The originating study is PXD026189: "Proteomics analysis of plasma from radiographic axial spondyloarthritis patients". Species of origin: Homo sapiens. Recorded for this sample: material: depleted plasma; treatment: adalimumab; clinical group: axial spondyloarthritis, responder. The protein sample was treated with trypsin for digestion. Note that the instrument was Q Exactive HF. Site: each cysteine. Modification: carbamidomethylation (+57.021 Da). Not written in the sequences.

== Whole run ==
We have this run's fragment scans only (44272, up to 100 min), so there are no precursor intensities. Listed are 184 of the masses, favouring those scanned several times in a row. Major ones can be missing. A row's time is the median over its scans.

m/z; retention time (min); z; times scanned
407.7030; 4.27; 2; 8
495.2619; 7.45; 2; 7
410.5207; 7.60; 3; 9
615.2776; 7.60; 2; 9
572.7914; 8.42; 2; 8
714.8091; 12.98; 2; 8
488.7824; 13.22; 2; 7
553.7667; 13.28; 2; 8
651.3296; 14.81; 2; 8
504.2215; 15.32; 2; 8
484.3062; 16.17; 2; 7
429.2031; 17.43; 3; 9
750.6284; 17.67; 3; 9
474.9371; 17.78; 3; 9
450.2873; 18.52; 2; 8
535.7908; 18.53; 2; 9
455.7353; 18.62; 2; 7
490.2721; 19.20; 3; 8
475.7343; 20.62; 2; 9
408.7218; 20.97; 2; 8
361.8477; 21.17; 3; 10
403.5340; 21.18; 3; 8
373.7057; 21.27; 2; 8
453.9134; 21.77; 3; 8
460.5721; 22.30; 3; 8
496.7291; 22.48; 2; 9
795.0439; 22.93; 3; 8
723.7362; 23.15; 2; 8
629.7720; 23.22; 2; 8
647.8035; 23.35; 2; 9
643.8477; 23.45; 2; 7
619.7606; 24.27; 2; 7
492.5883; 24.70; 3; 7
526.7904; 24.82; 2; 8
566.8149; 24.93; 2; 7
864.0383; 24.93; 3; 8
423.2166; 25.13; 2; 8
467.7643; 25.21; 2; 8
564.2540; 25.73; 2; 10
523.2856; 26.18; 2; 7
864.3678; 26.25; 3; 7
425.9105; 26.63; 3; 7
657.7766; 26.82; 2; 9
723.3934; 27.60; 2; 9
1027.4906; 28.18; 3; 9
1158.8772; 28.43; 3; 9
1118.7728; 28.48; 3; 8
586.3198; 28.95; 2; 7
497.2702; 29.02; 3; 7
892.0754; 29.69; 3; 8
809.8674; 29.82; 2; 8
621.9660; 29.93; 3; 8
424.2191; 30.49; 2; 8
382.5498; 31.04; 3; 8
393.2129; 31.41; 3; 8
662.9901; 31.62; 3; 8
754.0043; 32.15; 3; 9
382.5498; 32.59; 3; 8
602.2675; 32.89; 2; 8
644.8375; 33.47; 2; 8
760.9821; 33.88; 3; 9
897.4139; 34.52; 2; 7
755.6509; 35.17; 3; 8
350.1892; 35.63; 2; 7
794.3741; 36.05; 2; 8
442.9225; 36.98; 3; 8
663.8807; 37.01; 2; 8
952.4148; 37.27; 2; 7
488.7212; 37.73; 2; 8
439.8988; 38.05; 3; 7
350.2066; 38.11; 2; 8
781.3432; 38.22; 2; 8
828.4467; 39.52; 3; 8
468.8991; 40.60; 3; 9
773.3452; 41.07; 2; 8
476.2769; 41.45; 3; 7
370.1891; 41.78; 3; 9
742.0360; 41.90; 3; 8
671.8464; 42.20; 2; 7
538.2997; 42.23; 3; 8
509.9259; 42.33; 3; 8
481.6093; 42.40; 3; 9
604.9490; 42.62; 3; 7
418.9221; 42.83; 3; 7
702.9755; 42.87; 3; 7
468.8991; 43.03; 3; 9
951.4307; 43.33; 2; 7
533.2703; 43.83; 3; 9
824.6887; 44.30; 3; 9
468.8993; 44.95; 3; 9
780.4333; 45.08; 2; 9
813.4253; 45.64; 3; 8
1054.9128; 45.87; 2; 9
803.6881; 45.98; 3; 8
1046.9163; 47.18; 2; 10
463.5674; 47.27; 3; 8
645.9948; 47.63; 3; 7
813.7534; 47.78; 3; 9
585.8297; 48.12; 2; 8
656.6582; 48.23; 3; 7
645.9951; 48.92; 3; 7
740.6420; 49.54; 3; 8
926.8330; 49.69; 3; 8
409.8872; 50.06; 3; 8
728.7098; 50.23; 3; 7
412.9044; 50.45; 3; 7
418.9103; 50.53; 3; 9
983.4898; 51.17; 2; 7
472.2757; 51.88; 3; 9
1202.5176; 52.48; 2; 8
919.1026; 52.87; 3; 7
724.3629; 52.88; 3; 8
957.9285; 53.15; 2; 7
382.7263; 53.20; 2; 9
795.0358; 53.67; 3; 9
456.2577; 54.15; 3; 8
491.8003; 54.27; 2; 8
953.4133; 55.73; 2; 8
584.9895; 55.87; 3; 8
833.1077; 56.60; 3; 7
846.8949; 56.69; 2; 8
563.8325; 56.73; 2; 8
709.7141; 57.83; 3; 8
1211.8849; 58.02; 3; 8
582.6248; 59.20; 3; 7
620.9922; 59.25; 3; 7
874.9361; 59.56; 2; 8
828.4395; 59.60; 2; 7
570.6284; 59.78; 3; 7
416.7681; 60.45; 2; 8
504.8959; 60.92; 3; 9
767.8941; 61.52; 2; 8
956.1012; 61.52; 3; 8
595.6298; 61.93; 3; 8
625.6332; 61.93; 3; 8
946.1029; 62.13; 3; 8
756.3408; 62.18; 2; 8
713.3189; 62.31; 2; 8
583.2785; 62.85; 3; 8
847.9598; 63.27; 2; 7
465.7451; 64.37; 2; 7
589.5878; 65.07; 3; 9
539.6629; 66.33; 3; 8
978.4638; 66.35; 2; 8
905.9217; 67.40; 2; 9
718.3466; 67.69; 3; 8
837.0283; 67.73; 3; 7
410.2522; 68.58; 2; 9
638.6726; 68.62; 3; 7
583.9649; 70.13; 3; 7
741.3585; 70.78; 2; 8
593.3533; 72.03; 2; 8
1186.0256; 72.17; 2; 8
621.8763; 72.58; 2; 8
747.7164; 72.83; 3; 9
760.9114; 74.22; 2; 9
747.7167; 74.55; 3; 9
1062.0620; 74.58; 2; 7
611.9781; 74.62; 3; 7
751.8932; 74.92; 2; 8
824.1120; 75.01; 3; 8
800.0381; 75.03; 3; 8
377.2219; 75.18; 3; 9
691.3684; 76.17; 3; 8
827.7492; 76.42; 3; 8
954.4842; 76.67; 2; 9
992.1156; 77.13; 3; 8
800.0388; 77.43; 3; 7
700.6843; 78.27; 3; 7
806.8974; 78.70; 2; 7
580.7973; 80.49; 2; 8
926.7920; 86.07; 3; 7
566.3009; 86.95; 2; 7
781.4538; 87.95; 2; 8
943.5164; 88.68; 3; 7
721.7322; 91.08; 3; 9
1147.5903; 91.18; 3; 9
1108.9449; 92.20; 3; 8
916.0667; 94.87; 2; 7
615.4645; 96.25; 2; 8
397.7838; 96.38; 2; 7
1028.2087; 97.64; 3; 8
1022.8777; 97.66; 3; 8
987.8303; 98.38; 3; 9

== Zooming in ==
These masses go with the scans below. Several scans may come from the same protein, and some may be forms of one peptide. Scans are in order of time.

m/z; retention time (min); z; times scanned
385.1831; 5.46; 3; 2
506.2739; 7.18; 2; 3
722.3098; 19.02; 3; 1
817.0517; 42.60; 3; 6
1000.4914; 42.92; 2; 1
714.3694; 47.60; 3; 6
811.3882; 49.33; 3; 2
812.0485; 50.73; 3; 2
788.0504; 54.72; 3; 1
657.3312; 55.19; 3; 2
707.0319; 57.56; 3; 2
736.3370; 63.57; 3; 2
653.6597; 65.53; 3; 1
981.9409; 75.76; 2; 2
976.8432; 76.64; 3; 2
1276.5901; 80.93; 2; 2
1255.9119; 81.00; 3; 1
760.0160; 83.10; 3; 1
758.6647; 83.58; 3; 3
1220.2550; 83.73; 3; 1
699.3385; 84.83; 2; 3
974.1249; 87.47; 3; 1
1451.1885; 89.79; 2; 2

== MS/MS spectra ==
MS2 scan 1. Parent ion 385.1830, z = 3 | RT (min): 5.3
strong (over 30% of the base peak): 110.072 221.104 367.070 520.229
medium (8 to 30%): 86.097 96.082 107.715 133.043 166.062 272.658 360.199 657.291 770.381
Peak labels: y3 +QGR = 360.199 | y4 +C = 520.229 | y5 +H = 657.291 | y6 +L = 770.381 | b2-CH4SO = 221.104 | immonium L/I = 86.097 | immonium H = 110.072 | immonium C(cam) = 133.043
Assignment: M[+15.9949]HVLHCQGR, 99%

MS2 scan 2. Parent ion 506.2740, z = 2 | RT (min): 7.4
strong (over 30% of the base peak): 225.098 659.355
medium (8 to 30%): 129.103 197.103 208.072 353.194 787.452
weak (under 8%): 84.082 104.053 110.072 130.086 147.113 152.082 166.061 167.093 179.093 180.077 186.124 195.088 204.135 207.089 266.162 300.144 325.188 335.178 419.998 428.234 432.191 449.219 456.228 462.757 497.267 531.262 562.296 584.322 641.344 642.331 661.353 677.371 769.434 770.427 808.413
Peak labels: y1 +K = 147.113 | y2 +G = 204.135 | y3 +M = 335.178 | y4 +N = 449.219 | y5 +L = 562.296 | y6 +P = 659.355 | y7 +K = 787.452 | y8++ +H = 462.757 | b2 +SH = 225.098 | b3 +K = 353.194 | b6 +PLN = 677.371 | b7 +M = 808.413 | y1-H2O = 129.103 | y1-NH3 = 130.086 | y2-H2O = 186.124 | y4-NH3 = 432.191 | y6-NH3 = 642.331 | y7-NH3 = 770.427 | b2-H2O = 207.089 | a2 = 197.103 | p-H2O++ = 497.267 | int. HK = 266.162 | int. PLN = 325.188 | int. PLNM = 456.228 | immonium K-NH3 = 84.082 | immonium M = 104.053 | immonium H = 110.072
Assignment: SHKPLNMGK, 99%

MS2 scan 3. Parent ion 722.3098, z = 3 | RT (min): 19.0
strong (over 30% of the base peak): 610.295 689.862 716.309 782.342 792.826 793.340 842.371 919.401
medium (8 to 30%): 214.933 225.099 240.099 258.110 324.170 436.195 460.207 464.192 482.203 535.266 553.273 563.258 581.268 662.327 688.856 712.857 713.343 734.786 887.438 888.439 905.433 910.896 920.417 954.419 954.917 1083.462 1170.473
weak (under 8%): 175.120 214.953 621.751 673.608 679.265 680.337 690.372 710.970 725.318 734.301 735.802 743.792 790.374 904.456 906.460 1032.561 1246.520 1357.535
Peak labels: y1 +R = 175.120 | y4 +QSY = 553.273 | y5 +G = 610.295 | y6 +D = 725.318 | y7 +G = 782.342 | y8 +H = 919.401 | y8++ = 460.207 | y10++ +CY = 621.751 | y11 +D = 1357.535 | y11++ = 679.265 | y13++ +VQ = 792.826 | y14++ +V = 842.371 | y15++ +H = 910.896 | y16++ +S = 954.419 | b2 +EQ = 258.110 | b4 +SH = 482.203 | b5 +V = 581.268 | b6 +V = 680.337 | b9 +QDC = 1083.462 | b10 +Y = 1246.520 | y4-H2O = 535.266 | y12-H2O++ = 734.301 | y12-NH3++ = 734.786 | b2-H2O = 240.099 | b4-H2O = 464.192 | b5-H2O = 563.258 | b6-H2O = 662.327 | b7-H2O = 790.374 | p-H2O+++ = 716.309 | int. SH = 225.099 | int. SHV = 324.170 | y16++ isotope = 954.917
Assignment: EQSHVVQDCYHGDGQSYR, 99%

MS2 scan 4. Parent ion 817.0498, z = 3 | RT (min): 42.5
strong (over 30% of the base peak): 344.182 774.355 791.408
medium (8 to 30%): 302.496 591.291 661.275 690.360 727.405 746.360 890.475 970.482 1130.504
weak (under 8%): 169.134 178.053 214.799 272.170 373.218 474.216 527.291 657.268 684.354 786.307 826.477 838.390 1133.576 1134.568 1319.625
Peak labels: y2 +PR = 272.170 | y3 +T = 373.218 | y5 +AM[+15.9949] = 591.291 | y6 +V = 690.360 | y7 +T = 791.408 | y8 +V = 890.475 | y10 +DQ = 1133.576 | y12 +GQ[+0.9840] = 1319.625 | y15++ +PVC = 838.390 | b5 = 661.275 | b6 +I = 774.355 | b8 +PV = 970.482 | b9 +C = 1130.504 | y5-CH4SO = 527.291 | y7-CH4SO = 727.405 | y8-CH4SO = 826.477 | a6 = 746.360
Assignment: RQECSIPVCGQ[+0.9840]DQVTVAM[+15.9949]TPR, 65%; else RQECSIPVCGQDQ[+0.9840]VTVAM[+15.9949]TPR, 25%; else RQECSIPVCGQDQVTVAM[+15.9949]TPR at M+1, 5%

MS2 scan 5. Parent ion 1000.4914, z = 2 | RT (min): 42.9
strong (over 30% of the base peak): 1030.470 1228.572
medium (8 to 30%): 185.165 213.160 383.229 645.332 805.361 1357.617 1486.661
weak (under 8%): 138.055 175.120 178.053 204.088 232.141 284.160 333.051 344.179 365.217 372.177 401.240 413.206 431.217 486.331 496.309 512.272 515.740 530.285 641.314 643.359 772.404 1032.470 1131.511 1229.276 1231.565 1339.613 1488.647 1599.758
Peak labels: y1 +R = 175.120 | y2 +G = 232.141 | y6 = 645.332 | y7 +C = 805.361 | y9 +PQ = 1030.470 | y9++ = 515.740 | y10 +T = 1131.511 | y11 +P = 1228.572 | y12 +E = 1357.617 | y13 +E = 1486.661 | y14 +L = 1599.758 | b2 +VI = 213.160 | b4 +ST = 401.240 | b6 +LE = 643.359 | b7 +E = 772.404 | y12-H2O = 1339.613 | b4-H2O = 383.229 | b5-H2O = 496.309 | a2 = 185.165 | int. LEE = 372.177 | int. STLE = 431.217
Assignment: VISTLEEPTPQCPTSQGR, 99%

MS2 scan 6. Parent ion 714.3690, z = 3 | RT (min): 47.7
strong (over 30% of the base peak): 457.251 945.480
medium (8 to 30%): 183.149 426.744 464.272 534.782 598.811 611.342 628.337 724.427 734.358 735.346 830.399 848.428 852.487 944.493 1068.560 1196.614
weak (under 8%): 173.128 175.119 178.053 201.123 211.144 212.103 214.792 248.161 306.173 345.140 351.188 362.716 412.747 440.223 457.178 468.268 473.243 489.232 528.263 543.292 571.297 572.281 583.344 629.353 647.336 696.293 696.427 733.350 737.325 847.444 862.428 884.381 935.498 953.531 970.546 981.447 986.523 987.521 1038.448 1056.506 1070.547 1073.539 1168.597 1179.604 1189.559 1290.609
Peak labels: y1 +R = 175.119 | y4 +PGQ = 457.251 | y5 +N[+0.9840] = 572.281 | y6 +Y = 735.346 | y7 +I = 848.428 | y8 +P = 945.480 | y8++ = 473.243 | y9 +Q = 1073.539 | b3 +RGH = 351.188 | b4 +L = 464.272 | b5 +F = 611.342 | b5++ = 306.173 | b6 +L = 724.427 | b6++ = 362.716 | b7 +Q = 852.487 | b7++ = 426.744 | b8 +T = 953.531 | b9 +D = 1068.560 | b9++ = 534.782 | b10 +Q = 1196.614 | b10++ = 598.811 | b11++ +P = 647.336 | y4-NH3 = 440.223 | y9-NH3 = 1056.506 | y14-H2O++ = 830.399 | b8-H2O++ = 468.268 | b10-NH3 = 1179.604 | a5 = 583.344 | a6 = 696.427 | int. PI-CO = 183.149 | int. PI = 211.144 | int. QTD = 345.140 | int. PIYN[+0.9840] = 489.232
Assignment: RGHLFLQTDQPIYN[+0.9840]PGQR, 95%

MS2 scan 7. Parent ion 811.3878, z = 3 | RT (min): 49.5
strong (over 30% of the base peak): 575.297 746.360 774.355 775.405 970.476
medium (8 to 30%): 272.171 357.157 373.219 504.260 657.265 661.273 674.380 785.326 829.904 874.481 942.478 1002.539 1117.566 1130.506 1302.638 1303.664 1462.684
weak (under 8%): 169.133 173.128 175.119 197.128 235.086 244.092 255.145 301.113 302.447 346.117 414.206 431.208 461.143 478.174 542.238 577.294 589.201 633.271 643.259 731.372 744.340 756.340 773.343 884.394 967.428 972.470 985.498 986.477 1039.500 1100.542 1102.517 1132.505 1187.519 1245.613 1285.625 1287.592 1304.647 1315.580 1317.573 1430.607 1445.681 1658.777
Peak labels: y1 +R = 175.119 | y2 +P = 272.171 | y3 +T = 373.219 | y4 +M = 504.260 | y5 +A = 575.297 | y7 +TV = 775.405 | y8 +V = 874.481 | y9 +Q = 1002.539 | y10 +D = 1117.566 | y11 +Q = 1245.613 | y12 +G = 1302.638 | y13 +C = 1462.684 | y15 +PV = 1658.777 | y15++ = 829.904 | b3 +RQE = 414.206 | b5 +CS = 661.273 | b6 +I = 774.355 | b8 +PV = 970.476 | b9 +C = 1130.506 | b10 +G = 1187.519 | b11 +Q = 1315.580 | b12 +D = 1430.607 | y2-NH3 = 255.145 | y10-NH3 = 1100.542 | y12-NH3 = 1285.625 | b5-H2O = 643.259 | b6-H2O = 756.340 | a6 = 746.360 | a8 = 942.478 | a9 = 1102.517 | a11 = 1287.592 | int. PV-CO = 169.133 | int. PV = 197.128 | int. QD = 244.092 | int. GQD = 301.113 | int. CGQ = 346.117 | int. PVC = 357.157 | int. CGQD = 461.143 | int. PVCGQ = 542.238 | int. PVCGQD = 657.265
Assignment: RQECSIPVCGQDQVTVAMTPR, 99%

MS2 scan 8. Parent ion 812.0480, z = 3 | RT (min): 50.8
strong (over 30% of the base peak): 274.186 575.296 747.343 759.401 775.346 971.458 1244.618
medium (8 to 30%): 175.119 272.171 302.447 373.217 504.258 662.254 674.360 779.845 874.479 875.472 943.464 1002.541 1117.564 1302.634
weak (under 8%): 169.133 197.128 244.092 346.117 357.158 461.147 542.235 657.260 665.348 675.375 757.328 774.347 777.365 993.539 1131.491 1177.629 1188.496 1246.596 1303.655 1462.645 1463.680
Peak labels: y1 +R = 175.119 | y2 +P = 272.171 | y3 +T = 373.217 | y4 +M = 504.258 | y5 +A = 575.296 | y6 +V = 674.360 | y8 +VT = 874.479 | y9 +Q = 1002.541 | y10 +D = 1117.564 | y12 +GQ = 1302.634 | b5 = 662.254 | b6 +I = 775.346 | b8 +PV = 971.458 | b9 +C = 1131.491 | b10 +G = 1188.496 | b6-H2O = 757.328 | a6 = 747.343 | a8 = 943.464 | int. PV-CO = 169.133 | int. PV = 197.128 | int. QD = 244.092 | int. CGQ = 346.117 | int. PVC = 357.158 | int. CGQD = 461.147 | int. PVCGQ = 542.235 | int. PVCGQD = 657.260
Assignment: RQ[+0.9840]ECSIPVCGQDQVTVAMTPR at M+1, 90%

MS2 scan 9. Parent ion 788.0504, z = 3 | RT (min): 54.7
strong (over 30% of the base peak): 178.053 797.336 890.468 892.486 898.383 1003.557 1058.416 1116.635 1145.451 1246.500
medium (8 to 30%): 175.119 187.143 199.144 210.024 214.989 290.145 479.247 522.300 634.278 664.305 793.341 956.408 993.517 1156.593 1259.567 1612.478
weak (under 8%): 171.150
Peak labels: y1 +R = 175.119 | y2 +D = 290.145 | y5 +NTE = 634.278 | y6 +Y = 797.336 | y7 +T = 898.383 | y8 +C = 1058.416 | y9 +S = 1145.451 | y10 +T = 1246.500 | b2 +VV = 199.144 | b5 +SVH = 522.300 | b9 = 890.468 | b10 +L = 1003.557 | b11 +I = 1116.635 | a2 = 171.150
Assignment: VVSVHPGDVLITSCTYNTEDR, 99%

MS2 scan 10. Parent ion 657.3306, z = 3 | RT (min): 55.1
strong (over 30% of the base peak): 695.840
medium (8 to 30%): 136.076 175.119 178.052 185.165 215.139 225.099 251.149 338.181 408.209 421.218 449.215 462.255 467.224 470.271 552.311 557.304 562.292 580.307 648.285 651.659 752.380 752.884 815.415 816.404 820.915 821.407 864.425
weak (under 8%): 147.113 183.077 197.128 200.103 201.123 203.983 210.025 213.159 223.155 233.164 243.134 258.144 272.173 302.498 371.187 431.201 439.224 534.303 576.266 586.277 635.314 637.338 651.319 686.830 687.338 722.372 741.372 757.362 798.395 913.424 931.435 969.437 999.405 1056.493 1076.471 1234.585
Peak labels: y1 +R = 175.119 | y6 = 815.415 | y6++ = 408.209 | y11++ = 695.840 | y12++ +L = 752.380 | y13++ +H = 820.915 | y14++ +S = 864.425 | b2 +EL = 243.134 | b4 +SH = 467.224 | b5 +L = 580.307 | y6-NH3 = 798.395 | y7-NH3 = 913.424 | y8-NH3 = 1076.471 | y11-H2O++ = 686.830 | b4-H2O = 449.215 | b5-H2O = 562.292 | a2 = 215.139 | a5 = 552.311 | p-H2O+++ = 651.319 | p-NH3+++ = 651.659 | int. LS = 201.123 | int. HL-CO = 223.155 | int. SH = 225.099 | int. HL = 251.149 | int. LSH = 338.181 | int. PSLYD = 576.266 | immonium Y = 136.076 | y12++ isotope = 752.884
Assignment: ELSHLPSLYDYSAYRR, 90%

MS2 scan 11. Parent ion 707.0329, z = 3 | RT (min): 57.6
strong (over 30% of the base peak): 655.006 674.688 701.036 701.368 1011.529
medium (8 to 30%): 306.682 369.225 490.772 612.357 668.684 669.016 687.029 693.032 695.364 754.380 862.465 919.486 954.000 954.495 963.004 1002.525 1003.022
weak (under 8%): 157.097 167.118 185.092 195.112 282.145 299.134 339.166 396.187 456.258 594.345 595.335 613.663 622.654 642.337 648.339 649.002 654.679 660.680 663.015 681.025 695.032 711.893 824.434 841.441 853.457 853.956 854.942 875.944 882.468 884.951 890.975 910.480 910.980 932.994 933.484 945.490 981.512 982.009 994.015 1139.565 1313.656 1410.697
Peak labels: y3 +PPR = 369.225 | y5 +SR = 612.357 | y5++ = 306.682 | y7 +PD = 824.434 | y8++ +R = 490.772 | y12++ = 711.893 | y15++ +PGF = 862.465 | y16++ +G = 890.975 | y17++ +G = 919.486 | y18++ +S = 963.004 | y18+++ = 642.337 | y19++ +P = 1011.529 | y19+++ = 674.688 | b2 +PP = 195.112 | b3 +S = 282.145 | b4 +G = 339.166 | b5 +G = 396.187 | b12 = 1139.565 | b13++ +R = 648.339 | b15++ +PD = 754.380 | b17++ +SR = 875.944 | y5-H2O = 594.345 | y5-NH3 = 595.335 | y15-H2O++ = 853.457 | y15-NH3++ = 853.956 | y16-NH3++ = 882.468 | y17-H2O++ = 910.480 | y17-NH3++ = 910.980 | y18-H2O++ = 954.000 | y18-NH3++ = 954.495 | y19-H2O++ = 1002.525 | y19-NH3++ = 1003.022 | a2 = 167.118 | p-H2O+++ = 701.036 | p-NH3+++ = 701.368 | int. PS-CO = 157.097 | int. PS = 185.092 | int. PSGG = 299.134
Assignment: PPSGGPGFLSIERPDSRPPR, 90%

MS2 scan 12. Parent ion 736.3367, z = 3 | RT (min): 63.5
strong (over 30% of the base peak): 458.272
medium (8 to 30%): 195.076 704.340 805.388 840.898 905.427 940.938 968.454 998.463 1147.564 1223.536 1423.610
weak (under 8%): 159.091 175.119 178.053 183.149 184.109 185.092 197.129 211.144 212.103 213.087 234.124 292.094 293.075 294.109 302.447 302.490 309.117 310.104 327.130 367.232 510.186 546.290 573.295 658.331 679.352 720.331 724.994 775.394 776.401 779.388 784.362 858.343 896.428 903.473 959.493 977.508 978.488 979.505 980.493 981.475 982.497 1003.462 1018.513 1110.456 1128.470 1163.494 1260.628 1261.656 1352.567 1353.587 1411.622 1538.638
Peak labels: y1 +R = 175.119 | y4 +PSV = 458.272 | y5 +D = 573.295 | y6 +M = 704.340 | y7 +T = 805.388 | y8 +Y = 968.454 | y9 +C = 1128.470 | y11 +PW = 1411.622 | y12++ +R = 784.362 | y13++ +I = 840.898 | y14++ +E = 905.427 | y15++ +A = 940.938 | y16++ +D = 998.463 | b2 +NP = 212.103 | b3 +D = 327.130 | y9-H2O = 1110.456 | y14-H2O++ = 896.428 | b2-NH3 = 195.076 | b3-H2O = 309.117 | b3-NH3 = 310.104 | b5-NH3 = 510.186 | a2 = 184.109 | int. PS = 185.092 | int. PD = 213.087 | immonium W = 159.091
Assignment: NPDAEIRPWCYTMDPSVR, 99%

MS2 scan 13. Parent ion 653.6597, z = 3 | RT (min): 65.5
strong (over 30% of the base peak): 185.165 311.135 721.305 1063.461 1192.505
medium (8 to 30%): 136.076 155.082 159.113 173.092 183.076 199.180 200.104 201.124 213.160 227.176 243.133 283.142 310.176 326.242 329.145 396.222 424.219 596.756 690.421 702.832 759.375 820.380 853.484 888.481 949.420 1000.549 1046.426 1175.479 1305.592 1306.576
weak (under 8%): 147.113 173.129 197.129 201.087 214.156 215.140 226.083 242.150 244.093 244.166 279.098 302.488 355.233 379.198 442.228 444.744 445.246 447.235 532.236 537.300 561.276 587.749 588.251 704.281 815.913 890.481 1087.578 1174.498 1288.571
Peak labels: y1 +K = 147.113 | y2 +Y = 310.176 | y3 +H = 447.235 | y4 +N = 561.276 | y5 +C = 721.305 | y6 +V = 820.380 | y7 +E = 949.420 | y8 +N = 1063.461 | y8++ = 532.236 | y9 +E = 1192.505 | y9++ = 596.756 | y10 +I = 1305.592 | y11++ +V = 702.832 | y12++ +L = 759.375 | y13++ +L = 815.913 | b2 +EA = 201.087 | b3 +Q = 329.145 | b4 +L = 442.228 | y5-NH3 = 704.281 | y8-NH3 = 1046.426 | y9-H2O = 1174.498 | y9-NH3 = 1175.479 | y9-H2O++ = 587.749 | y10-NH3 = 1288.571 | b2-H2O = 183.076 | b3-H2O = 311.135 | b4-H2O = 424.219 | b5-H2O = 537.300 | a2 = 173.092 | int. LV-CO = 185.165 | int. LL-CO = 199.180 | int. AQ = 200.104 | int. LV = 213.160 | int. QL-CO = 214.156 | int. IE-CO = 215.140 | int. EN-H2O = 226.083 | int. LL = 227.176 | int. QL = 242.150 | int. IE = 243.133 | int. EN = 244.093 | int. LLV = 326.242 | int. QLL = 355.233 | immonium Y = 136.076 | y9-H2O++ isotope = 588.251
Assignment: EAQLLVIENEVCNHYK, 99%

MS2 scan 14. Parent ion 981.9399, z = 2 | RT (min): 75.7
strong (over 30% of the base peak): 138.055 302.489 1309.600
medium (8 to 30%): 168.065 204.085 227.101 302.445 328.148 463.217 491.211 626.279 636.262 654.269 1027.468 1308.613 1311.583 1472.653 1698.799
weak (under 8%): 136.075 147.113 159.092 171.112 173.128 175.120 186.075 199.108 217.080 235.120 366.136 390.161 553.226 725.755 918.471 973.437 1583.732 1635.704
Peak labels: y1 +R = 175.120 | y8 = 1027.468 | y11 +PNA = 1309.600 | y12 +Y = 1472.653 | y13 +Y = 1635.704 | b2 +TP = 199.108 | b3 +E = 328.148 | b4 +Y = 491.211 | b5 +Y = 654.269 | b5-H2O = 636.262 | a2 = 171.112 | a4 = 463.217 | a5 = 626.279 | p-NH3++ = 973.437 | int. PE = 227.101 | int. PEY = 390.161 | int. PEYY = 553.226 | immonium Y = 136.075
Assignment: TPEYYPNAGLIMN[+0.9840]YCR, 75%; else none of these, 25%

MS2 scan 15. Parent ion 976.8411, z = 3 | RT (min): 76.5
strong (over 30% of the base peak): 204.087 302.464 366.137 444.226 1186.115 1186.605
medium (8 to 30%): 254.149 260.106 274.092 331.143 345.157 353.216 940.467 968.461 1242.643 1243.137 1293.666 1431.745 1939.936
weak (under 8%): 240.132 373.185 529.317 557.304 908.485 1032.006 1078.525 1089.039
Peak labels: y8 = 940.467 | y11 +PQK = 1293.666 | y18++ = 1032.006 | y21++ +PVL = 1186.605 | y22++ +L = 1243.137 | b3 +IAC = 345.157 | b4 +V = 444.226 | b5 +L = 557.304 | a5 = 529.317 | int. CV = 260.106 | int. ACV = 331.143
Assignment: IACVLPVLMDGIQ[+0.9840]SHPQKPFYTVGEK, 40%; else IACVLPVLMDGIQSHPQKPFYTVGEK at M+1, 15%; else none of these, 45%
The extra dalton could be deamidation or an isotope peak.

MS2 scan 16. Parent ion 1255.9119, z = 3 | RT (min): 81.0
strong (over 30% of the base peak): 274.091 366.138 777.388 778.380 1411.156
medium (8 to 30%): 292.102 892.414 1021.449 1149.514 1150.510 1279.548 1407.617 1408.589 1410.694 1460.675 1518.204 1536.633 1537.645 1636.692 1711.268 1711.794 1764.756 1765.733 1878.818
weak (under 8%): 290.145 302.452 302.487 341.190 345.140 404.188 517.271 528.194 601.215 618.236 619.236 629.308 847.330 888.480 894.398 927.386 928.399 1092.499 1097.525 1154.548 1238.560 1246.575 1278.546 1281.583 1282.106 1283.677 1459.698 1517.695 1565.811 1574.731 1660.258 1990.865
Peak labels: y2 +DR = 290.145 | y3 +N = 404.188 | y4 +L = 517.271 | y6 +PY = 777.388 | y7 +D = 892.414 | y8 +E = 1021.449 | y9 +Q[+0.9840] = 1150.510 | y10 +E = 1279.548 | y11 +E = 1408.589 | y13 +VE = 1636.692 | y14 +E = 1765.733 | y15 +I = 1878.818 | y24++ = 1411.156 | y25++ +V = 1460.675 | y26++ +D = 1518.204 | y27++ +L = 1574.731 | y30++ +TGD = 1711.268 | b3 +SQE = 345.140 | b6 +TGD = 618.236 | b6-NH3 = 601.215 | b9-NH3 = 928.399
Assignment: SQETGDLDVGGLQ[+0.9840]ETDKIIEVEEEQ[+0.9840]EDPYLNDR, 75%; else SQETGDLDVGGLQETDKIIEVEEEQ[+0.9840]EDPYLNDR at M+1, 10%
The extra dalton could be deamidation or an isotope peak.

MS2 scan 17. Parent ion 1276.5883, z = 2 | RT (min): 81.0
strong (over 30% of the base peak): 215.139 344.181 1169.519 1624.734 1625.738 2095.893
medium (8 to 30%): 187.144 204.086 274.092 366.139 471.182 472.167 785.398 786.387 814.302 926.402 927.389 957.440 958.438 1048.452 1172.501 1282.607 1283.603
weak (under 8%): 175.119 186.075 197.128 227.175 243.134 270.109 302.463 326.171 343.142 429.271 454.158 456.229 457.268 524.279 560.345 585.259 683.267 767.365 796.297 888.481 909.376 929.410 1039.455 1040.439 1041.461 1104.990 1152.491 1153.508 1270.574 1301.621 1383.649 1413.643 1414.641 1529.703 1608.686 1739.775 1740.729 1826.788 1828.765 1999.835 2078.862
Peak labels: y1 +R = 175.119 | y4 +SYV = 524.279 | y6 +FN = 785.398 | y8 +GD = 957.440 | y10 +PD = 1169.519 | y11 +I = 1282.607 | y12 +M = 1413.643 | y14 +PN = 1624.734 | y15 +D = 1739.775 | y16 +S = 1826.788 | y19 +PGN[+0.9840] = 2095.893 | y19++ = 1048.452 | y20++ +I = 1104.990 | b2 +TL = 215.139 | b3 +E = 344.181 | b4 +I = 457.268 | b12 = 1270.574 | b13 +I = 1383.649 | y10-NH3 = 1152.491 | y19-NH3 = 2078.862 | y19-H2O++ = 1039.455 | b2-H2O = 197.128 | b3-H2O = 326.171 | a2 = 187.144 | a4 = 429.271 | int. LE = 243.134 | int. PGN[+0.9840] = 270.109 | int. PNM = 343.142 | int. PNMI = 456.229 | int. PGN[+0.9840]SD = 472.167 | y8 isotope = 958.438 | y11 isotope = 1283.603 | y12 isotope = 1414.641 | y14 isotope = 1625.738
Assignment: TLEIPGN[+0.9840]SDPNMIPDGDFNSYVR, 55%; else TLEIPGNSDPN[+0.9840]MIPDGDFNSYVR, 35%
The peaks do not settle the modification site.

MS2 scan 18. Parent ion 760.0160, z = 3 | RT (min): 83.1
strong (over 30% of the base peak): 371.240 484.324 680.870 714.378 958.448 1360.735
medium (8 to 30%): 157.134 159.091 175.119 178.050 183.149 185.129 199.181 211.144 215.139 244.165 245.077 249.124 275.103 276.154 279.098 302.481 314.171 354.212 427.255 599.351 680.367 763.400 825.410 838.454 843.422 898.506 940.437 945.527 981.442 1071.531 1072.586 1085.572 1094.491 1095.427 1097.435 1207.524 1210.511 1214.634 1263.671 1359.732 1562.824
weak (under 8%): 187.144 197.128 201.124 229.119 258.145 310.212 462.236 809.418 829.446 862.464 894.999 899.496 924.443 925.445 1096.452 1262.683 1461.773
Peak labels: y1 +R = 175.119 | y3 +PV = 371.240 | y4 +I = 484.324 | y5 +D = 599.351 | y6 +D = 714.378 | y7 +E = 843.422 | y8 +D = 958.448 | y9 +I = 1071.531 | b2 +AL = 185.129 | b3 +E = 314.171 | b4 +I = 427.255 | y3-NH3 = 354.212 | y7-H2O = 825.410 | y8-H2O = 940.437 | a2 = 157.134 | int. IP-CO = 183.149 | int. PV = 197.128 | int. DL-CO = 201.124 | int. IP = 211.144 | int. DL = 229.119 | int. ED = 245.077 | int. IPV = 310.212
Assignment: ALEILQEEDLIDEDDIPVR, carrying an iron(III) ion in place of three protons (+52.911 Da) at an undetermined site, 90%

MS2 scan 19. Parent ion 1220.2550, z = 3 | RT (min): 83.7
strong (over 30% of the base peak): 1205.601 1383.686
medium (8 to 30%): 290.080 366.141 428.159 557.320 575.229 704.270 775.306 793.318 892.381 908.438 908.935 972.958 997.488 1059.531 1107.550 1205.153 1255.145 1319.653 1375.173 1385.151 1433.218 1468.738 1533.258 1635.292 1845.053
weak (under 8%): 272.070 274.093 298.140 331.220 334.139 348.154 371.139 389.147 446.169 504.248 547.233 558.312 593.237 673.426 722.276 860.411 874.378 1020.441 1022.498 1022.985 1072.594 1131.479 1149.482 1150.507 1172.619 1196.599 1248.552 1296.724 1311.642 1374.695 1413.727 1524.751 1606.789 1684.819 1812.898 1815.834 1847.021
Peak labels: y2 +RR = 331.220 | y4 +PE = 557.320 | y7 +YYN = 997.488 | y15 = 1815.834 | y15++ = 908.438 | y16++ +Q[+0.9840] = 972.958 | y17++ +V = 1022.498 | y19++ +GL = 1107.550 | y21++ +PV = 1205.601 | y22++ +V = 1255.145 | y23++ +E = 1319.653 | y24++ +Q = 1383.686 | y25++ +V = 1433.218 | y26++ +A = 1468.738 | y27++ +E = 1533.258 | y28++ +F = 1606.789 | y29++ +G = 1635.292 | y30++ +V = 1684.819 | b2 +EC = 290.080 | b3 +V = 389.147 | b4 +G = 446.169 | b5 +F = 593.237 | b6 +E = 722.276 | b7 +A = 793.318 | b8 +V = 892.381 | b9 +Q = 1020.441 | b10 +E = 1149.482 | b11 +V = 1248.552 | y21-H2O++ = 1196.599 | y24-H2O++ = 1374.695 | y24-NH3++ = 1375.173 | y27-NH3++ = 1524.751 | b2-H2O = 272.070 | b3-H2O = 371.139 | b4-H2O = 428.159 | b5-H2O = 575.229 | b6-H2O = 704.270 | b7-H2O = 775.306 | b8-H2O = 874.378 | b10-H2O = 1131.479 | int. Q[+0.9840]PA = 298.140 | int. GFE = 334.139 | int. FEA = 348.154 | y15++ isotope = 908.935
Assignment: ECVGFEAVQEVPVGLVQ[+0.9840]PASATLYDYYNPERR at M+1, 90%

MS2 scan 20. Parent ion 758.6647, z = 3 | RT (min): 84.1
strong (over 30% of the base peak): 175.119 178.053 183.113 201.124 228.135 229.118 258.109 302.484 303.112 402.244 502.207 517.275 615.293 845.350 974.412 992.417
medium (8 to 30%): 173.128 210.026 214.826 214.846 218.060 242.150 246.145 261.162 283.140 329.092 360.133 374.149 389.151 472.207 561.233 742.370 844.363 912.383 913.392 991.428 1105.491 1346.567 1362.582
Peak labels: y2 +QV = 246.145 | y8 = 912.383 | b3 +AAC = 303.112 | b4 +A = 374.149 | b5 +Q = 502.207 | b6 +L = 615.293 | b8 +N[+0.9840]D = 845.350 | b9 +F = 992.417 | b10 +L = 1105.491 | b12 +QE = 1362.582 | y2-H2O = 228.135 | y2-NH3 = 229.118 | y3-NH3 = 389.151 | b9-H2O = 974.412 | int. CAQ = 360.133 | int. QLN[+0.9840]D = 472.207 | y8 isotope = 913.392
Assignment: AACAQLN[+0.9840]DFLQEYGTQGCQV, 85%; else none of these, 15%

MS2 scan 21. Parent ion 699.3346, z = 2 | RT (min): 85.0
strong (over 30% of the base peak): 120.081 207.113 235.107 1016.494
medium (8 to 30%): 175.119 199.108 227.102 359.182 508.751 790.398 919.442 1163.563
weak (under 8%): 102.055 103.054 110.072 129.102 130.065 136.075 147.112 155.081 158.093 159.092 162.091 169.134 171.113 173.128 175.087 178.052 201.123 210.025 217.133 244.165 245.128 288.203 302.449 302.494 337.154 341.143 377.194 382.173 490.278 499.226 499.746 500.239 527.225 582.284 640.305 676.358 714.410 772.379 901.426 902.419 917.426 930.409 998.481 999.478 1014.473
Peak labels: y1 +R = 175.119 | y2 +W[+15.9949] = 377.194 | y3 +L = 490.278 | y4 +W = 676.358 | y5 +N = 790.398 | y6 +E = 919.442 | y7 +P = 1016.494 | y7++ = 508.751 | y8 +F = 1163.563 | y8++ = 582.284 | b2 +SF = 235.107 | b3 +F = 382.173 | y1-NH3 = 158.093 | y2-H2O = 359.182 | y6-H2O = 901.426 | y6-NH3 = 902.419 | y7-H2O = 998.481 | y7-NH3 = 999.478 | y7-H2O++ = 499.746 | y7-NH3++ = 500.239 | a2 = 207.113 | int. PE-CO = 199.108 | int. FP-CO = 217.133 | int. PE = 227.102 | int. FP = 245.128 | int. PEN = 341.143 | int. PENW = 527.225 | int. PENWL = 640.305 | immonium E = 102.055 | immonium F = 120.081 | immonium W = 159.092
Assignment: SFFPENWLW[+15.9949]R, 90%

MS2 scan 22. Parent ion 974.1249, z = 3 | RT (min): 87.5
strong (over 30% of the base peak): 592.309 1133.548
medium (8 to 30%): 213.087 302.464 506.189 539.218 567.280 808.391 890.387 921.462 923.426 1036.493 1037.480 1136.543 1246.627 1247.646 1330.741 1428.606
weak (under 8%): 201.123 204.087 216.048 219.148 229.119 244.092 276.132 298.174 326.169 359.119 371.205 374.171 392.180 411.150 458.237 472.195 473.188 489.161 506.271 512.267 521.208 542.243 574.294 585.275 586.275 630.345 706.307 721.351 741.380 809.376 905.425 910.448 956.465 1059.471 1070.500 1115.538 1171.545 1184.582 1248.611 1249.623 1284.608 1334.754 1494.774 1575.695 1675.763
Peak labels: y5 = 592.309 | y6 +E = 721.351 | y7 +S = 808.391 | y8 +I = 921.462 | y9 +D = 1036.493 | y10 +P = 1133.548 | y10++ = 567.280 | y11 +I = 1246.627 | b2 +EV = 229.119 | b3 +Y = 392.180 | b4 +M[+15.9949] = 539.218 | b8 = 923.426 | b9 +F = 1070.500 | b12 +QDD = 1428.606 | b13 +F = 1575.695 | y5-H2O = 574.294 | y10-H2O = 1115.538 | b3-H2O = 374.171 | b4-H2O = 521.208 | a2 = 201.123 | int. PD = 213.087 | int. QD = 244.092 | int. IPD = 326.169 | int. QDD = 359.119 | int. FQDD = 506.189 | int. PDISE = 542.243
Assignment: EVYM[+15.9949]PSSIFQDDFVIPDISEPGTW[+3.9949]K, 85%; else none of these, 15%

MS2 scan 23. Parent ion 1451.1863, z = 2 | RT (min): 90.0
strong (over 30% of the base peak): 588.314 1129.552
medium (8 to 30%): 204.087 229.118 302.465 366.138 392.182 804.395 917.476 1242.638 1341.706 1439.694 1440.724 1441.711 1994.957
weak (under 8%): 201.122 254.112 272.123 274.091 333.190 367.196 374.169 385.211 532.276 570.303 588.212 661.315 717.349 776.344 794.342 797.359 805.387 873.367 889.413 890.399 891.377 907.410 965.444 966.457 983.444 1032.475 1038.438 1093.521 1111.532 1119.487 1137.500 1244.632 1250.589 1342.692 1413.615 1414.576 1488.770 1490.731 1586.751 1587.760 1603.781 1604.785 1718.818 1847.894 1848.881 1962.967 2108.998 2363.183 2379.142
Peak labels: y2 +WK = 333.190 | y5 +PGT = 588.314 | y6 +E = 717.349 | y7 +S = 804.395 | y8 +I = 917.476 | y10 +PD = 1129.552 | y11 +I = 1242.638 | y12 +V = 1341.706 | y13 +F = 1488.770 | y14 +D = 1603.781 | y15 +D = 1718.818 | y16 +Q[+0.9840] = 1847.894 | y17 +F = 1994.957 | y21 = 2379.142 | b2 +EV = 229.118 | b3 +Y = 392.182 | b7 = 794.342 | b8 +I = 907.410 | b12 = 1413.615 | y5-H2O = 570.303 | y10-H2O = 1111.532 | y14-NH3 = 1586.751 | b3-H2O = 374.169 | b7-H2O = 776.344 | b8-H2O = 889.413 | a2 = 201.122 | int. PSS-H2O = 254.112 | int. PSS = 272.123 | int. PSSI = 385.211 | int. PSSIF = 532.276 | int. PSSIFQ[+0.9840] = 661.315 | y14-NH3 isotope = 1587.760 | y14 isotope = 1604.785
Assignment: EVYMPSSIFQ[+0.9840]DDFVIPDISEPGTWK, 95%

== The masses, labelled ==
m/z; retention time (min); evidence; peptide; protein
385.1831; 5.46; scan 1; M[+15.9949]HVLHCQGR; C7
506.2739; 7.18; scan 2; SHKPLNMGK; C4A (or a close relative)
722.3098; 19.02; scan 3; EQSHVVQDCYHGDGQSYR; LPA
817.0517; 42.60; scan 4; RQECSIPVCGQ[+0.9840]DQVTVAM[+15.9949]TPR (modification uncertain); F2
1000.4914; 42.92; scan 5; VISTLEEPTPQCPTSQGR; DBH
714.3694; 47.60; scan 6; RGHLFLQTDQPIYN[+0.9840]PGQR; C4A (or a close relative)
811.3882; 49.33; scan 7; RQECSIPVCGQDQVTVAMTPR; F2
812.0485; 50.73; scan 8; RQ[+0.9840]ECSIPVCGQDQVTVAMTPR at M+1; F2
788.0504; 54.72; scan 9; VVSVHPGDVLITSCTYNTEDR; DBH
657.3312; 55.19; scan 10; ELSHLPSLYDYSAYRR; C7
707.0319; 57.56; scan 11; PPSGGPGFLSIERPDSRPPR; C4A (or a close relative)
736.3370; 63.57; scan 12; NPDAEIRPWCYTMDPSVR; LPA
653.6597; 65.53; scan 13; EAQLLVIENEVCNHYK; LPA
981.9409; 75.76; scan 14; TPEYYPNAGLIMN[+0.9840]YCR (uncertain); LPA, if the peptide is right
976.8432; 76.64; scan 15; IACVLPVLMDGIQ[+0.9840]SHPQKPFYTVGEK (only a guess); C7, if the peptide is right
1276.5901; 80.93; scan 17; TLEIPGN[+0.9840]SDPNMIPDGDFNSYVR (site uncertain); C4A (or a close relative)
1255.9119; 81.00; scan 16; SQETGDLDVGGLQ[+0.9840]ETDKIIEVEEEQ[+0.9840]EDPYLNDR (uncertain); FBLN1
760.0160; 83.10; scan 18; ALEILQEEDLIDEDDIPVR with an iron(III) ion in place of three protons (+52.911 Da); the site is not settled; C4A (or a close relative)
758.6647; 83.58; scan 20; AACAQLN[+0.9840]DFLQEYGTQGCQV; C4A (or a close relative)
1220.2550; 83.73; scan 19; ECVGFEAVQEVPVGLVQ[+0.9840]PASATLYDYYNPERR at M+1; C4A (or a close relative)
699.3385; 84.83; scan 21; SFFPENWLW[+15.9949]R; C4A (or a close relative)
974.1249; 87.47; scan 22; EVYM[+15.9949]PSSIFQDDFVIPDISEPGTW[+3.9949]K; C4A (or a close relative)
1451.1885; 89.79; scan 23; EVYMPSSIFQ[+0.9840]DDFVIPDISEPGTWK; C4A (or a close relative)

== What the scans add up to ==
- Scans 1 and 10: 2 peptides of Complement component C7 (C7, P10643). These scans cover residues 279-294 and 745-753 of its 843 residues. Scan 15 may belong here too.
- Scans 2, 6, 11, 17, 18, 19, 20, 21, 22 and 23: 9 peptides of Complement C4-A (C4A, P0C0L4). These scans cover residues 138-155, 190-214, 465-484, 615-623, 757-785, 957-979, 1534-1565 and 1725-1744 of its 1744 residues. Each could also come from a close relative.
- Scans 3, 12 and 13: 3 peptides of Apolipoprotein(a) (LPA, P08519). These scans cover residues 20-37, 1105-1122 and 1957-1972 of its 2040 residues. Scan 14 may belong here too.
- Scans 5 and 9: 2 peptides of Dopamine beta-hydroxylase (DBH, P09172). These scans cover residues 453-473 and 585-602 of its 617 residues.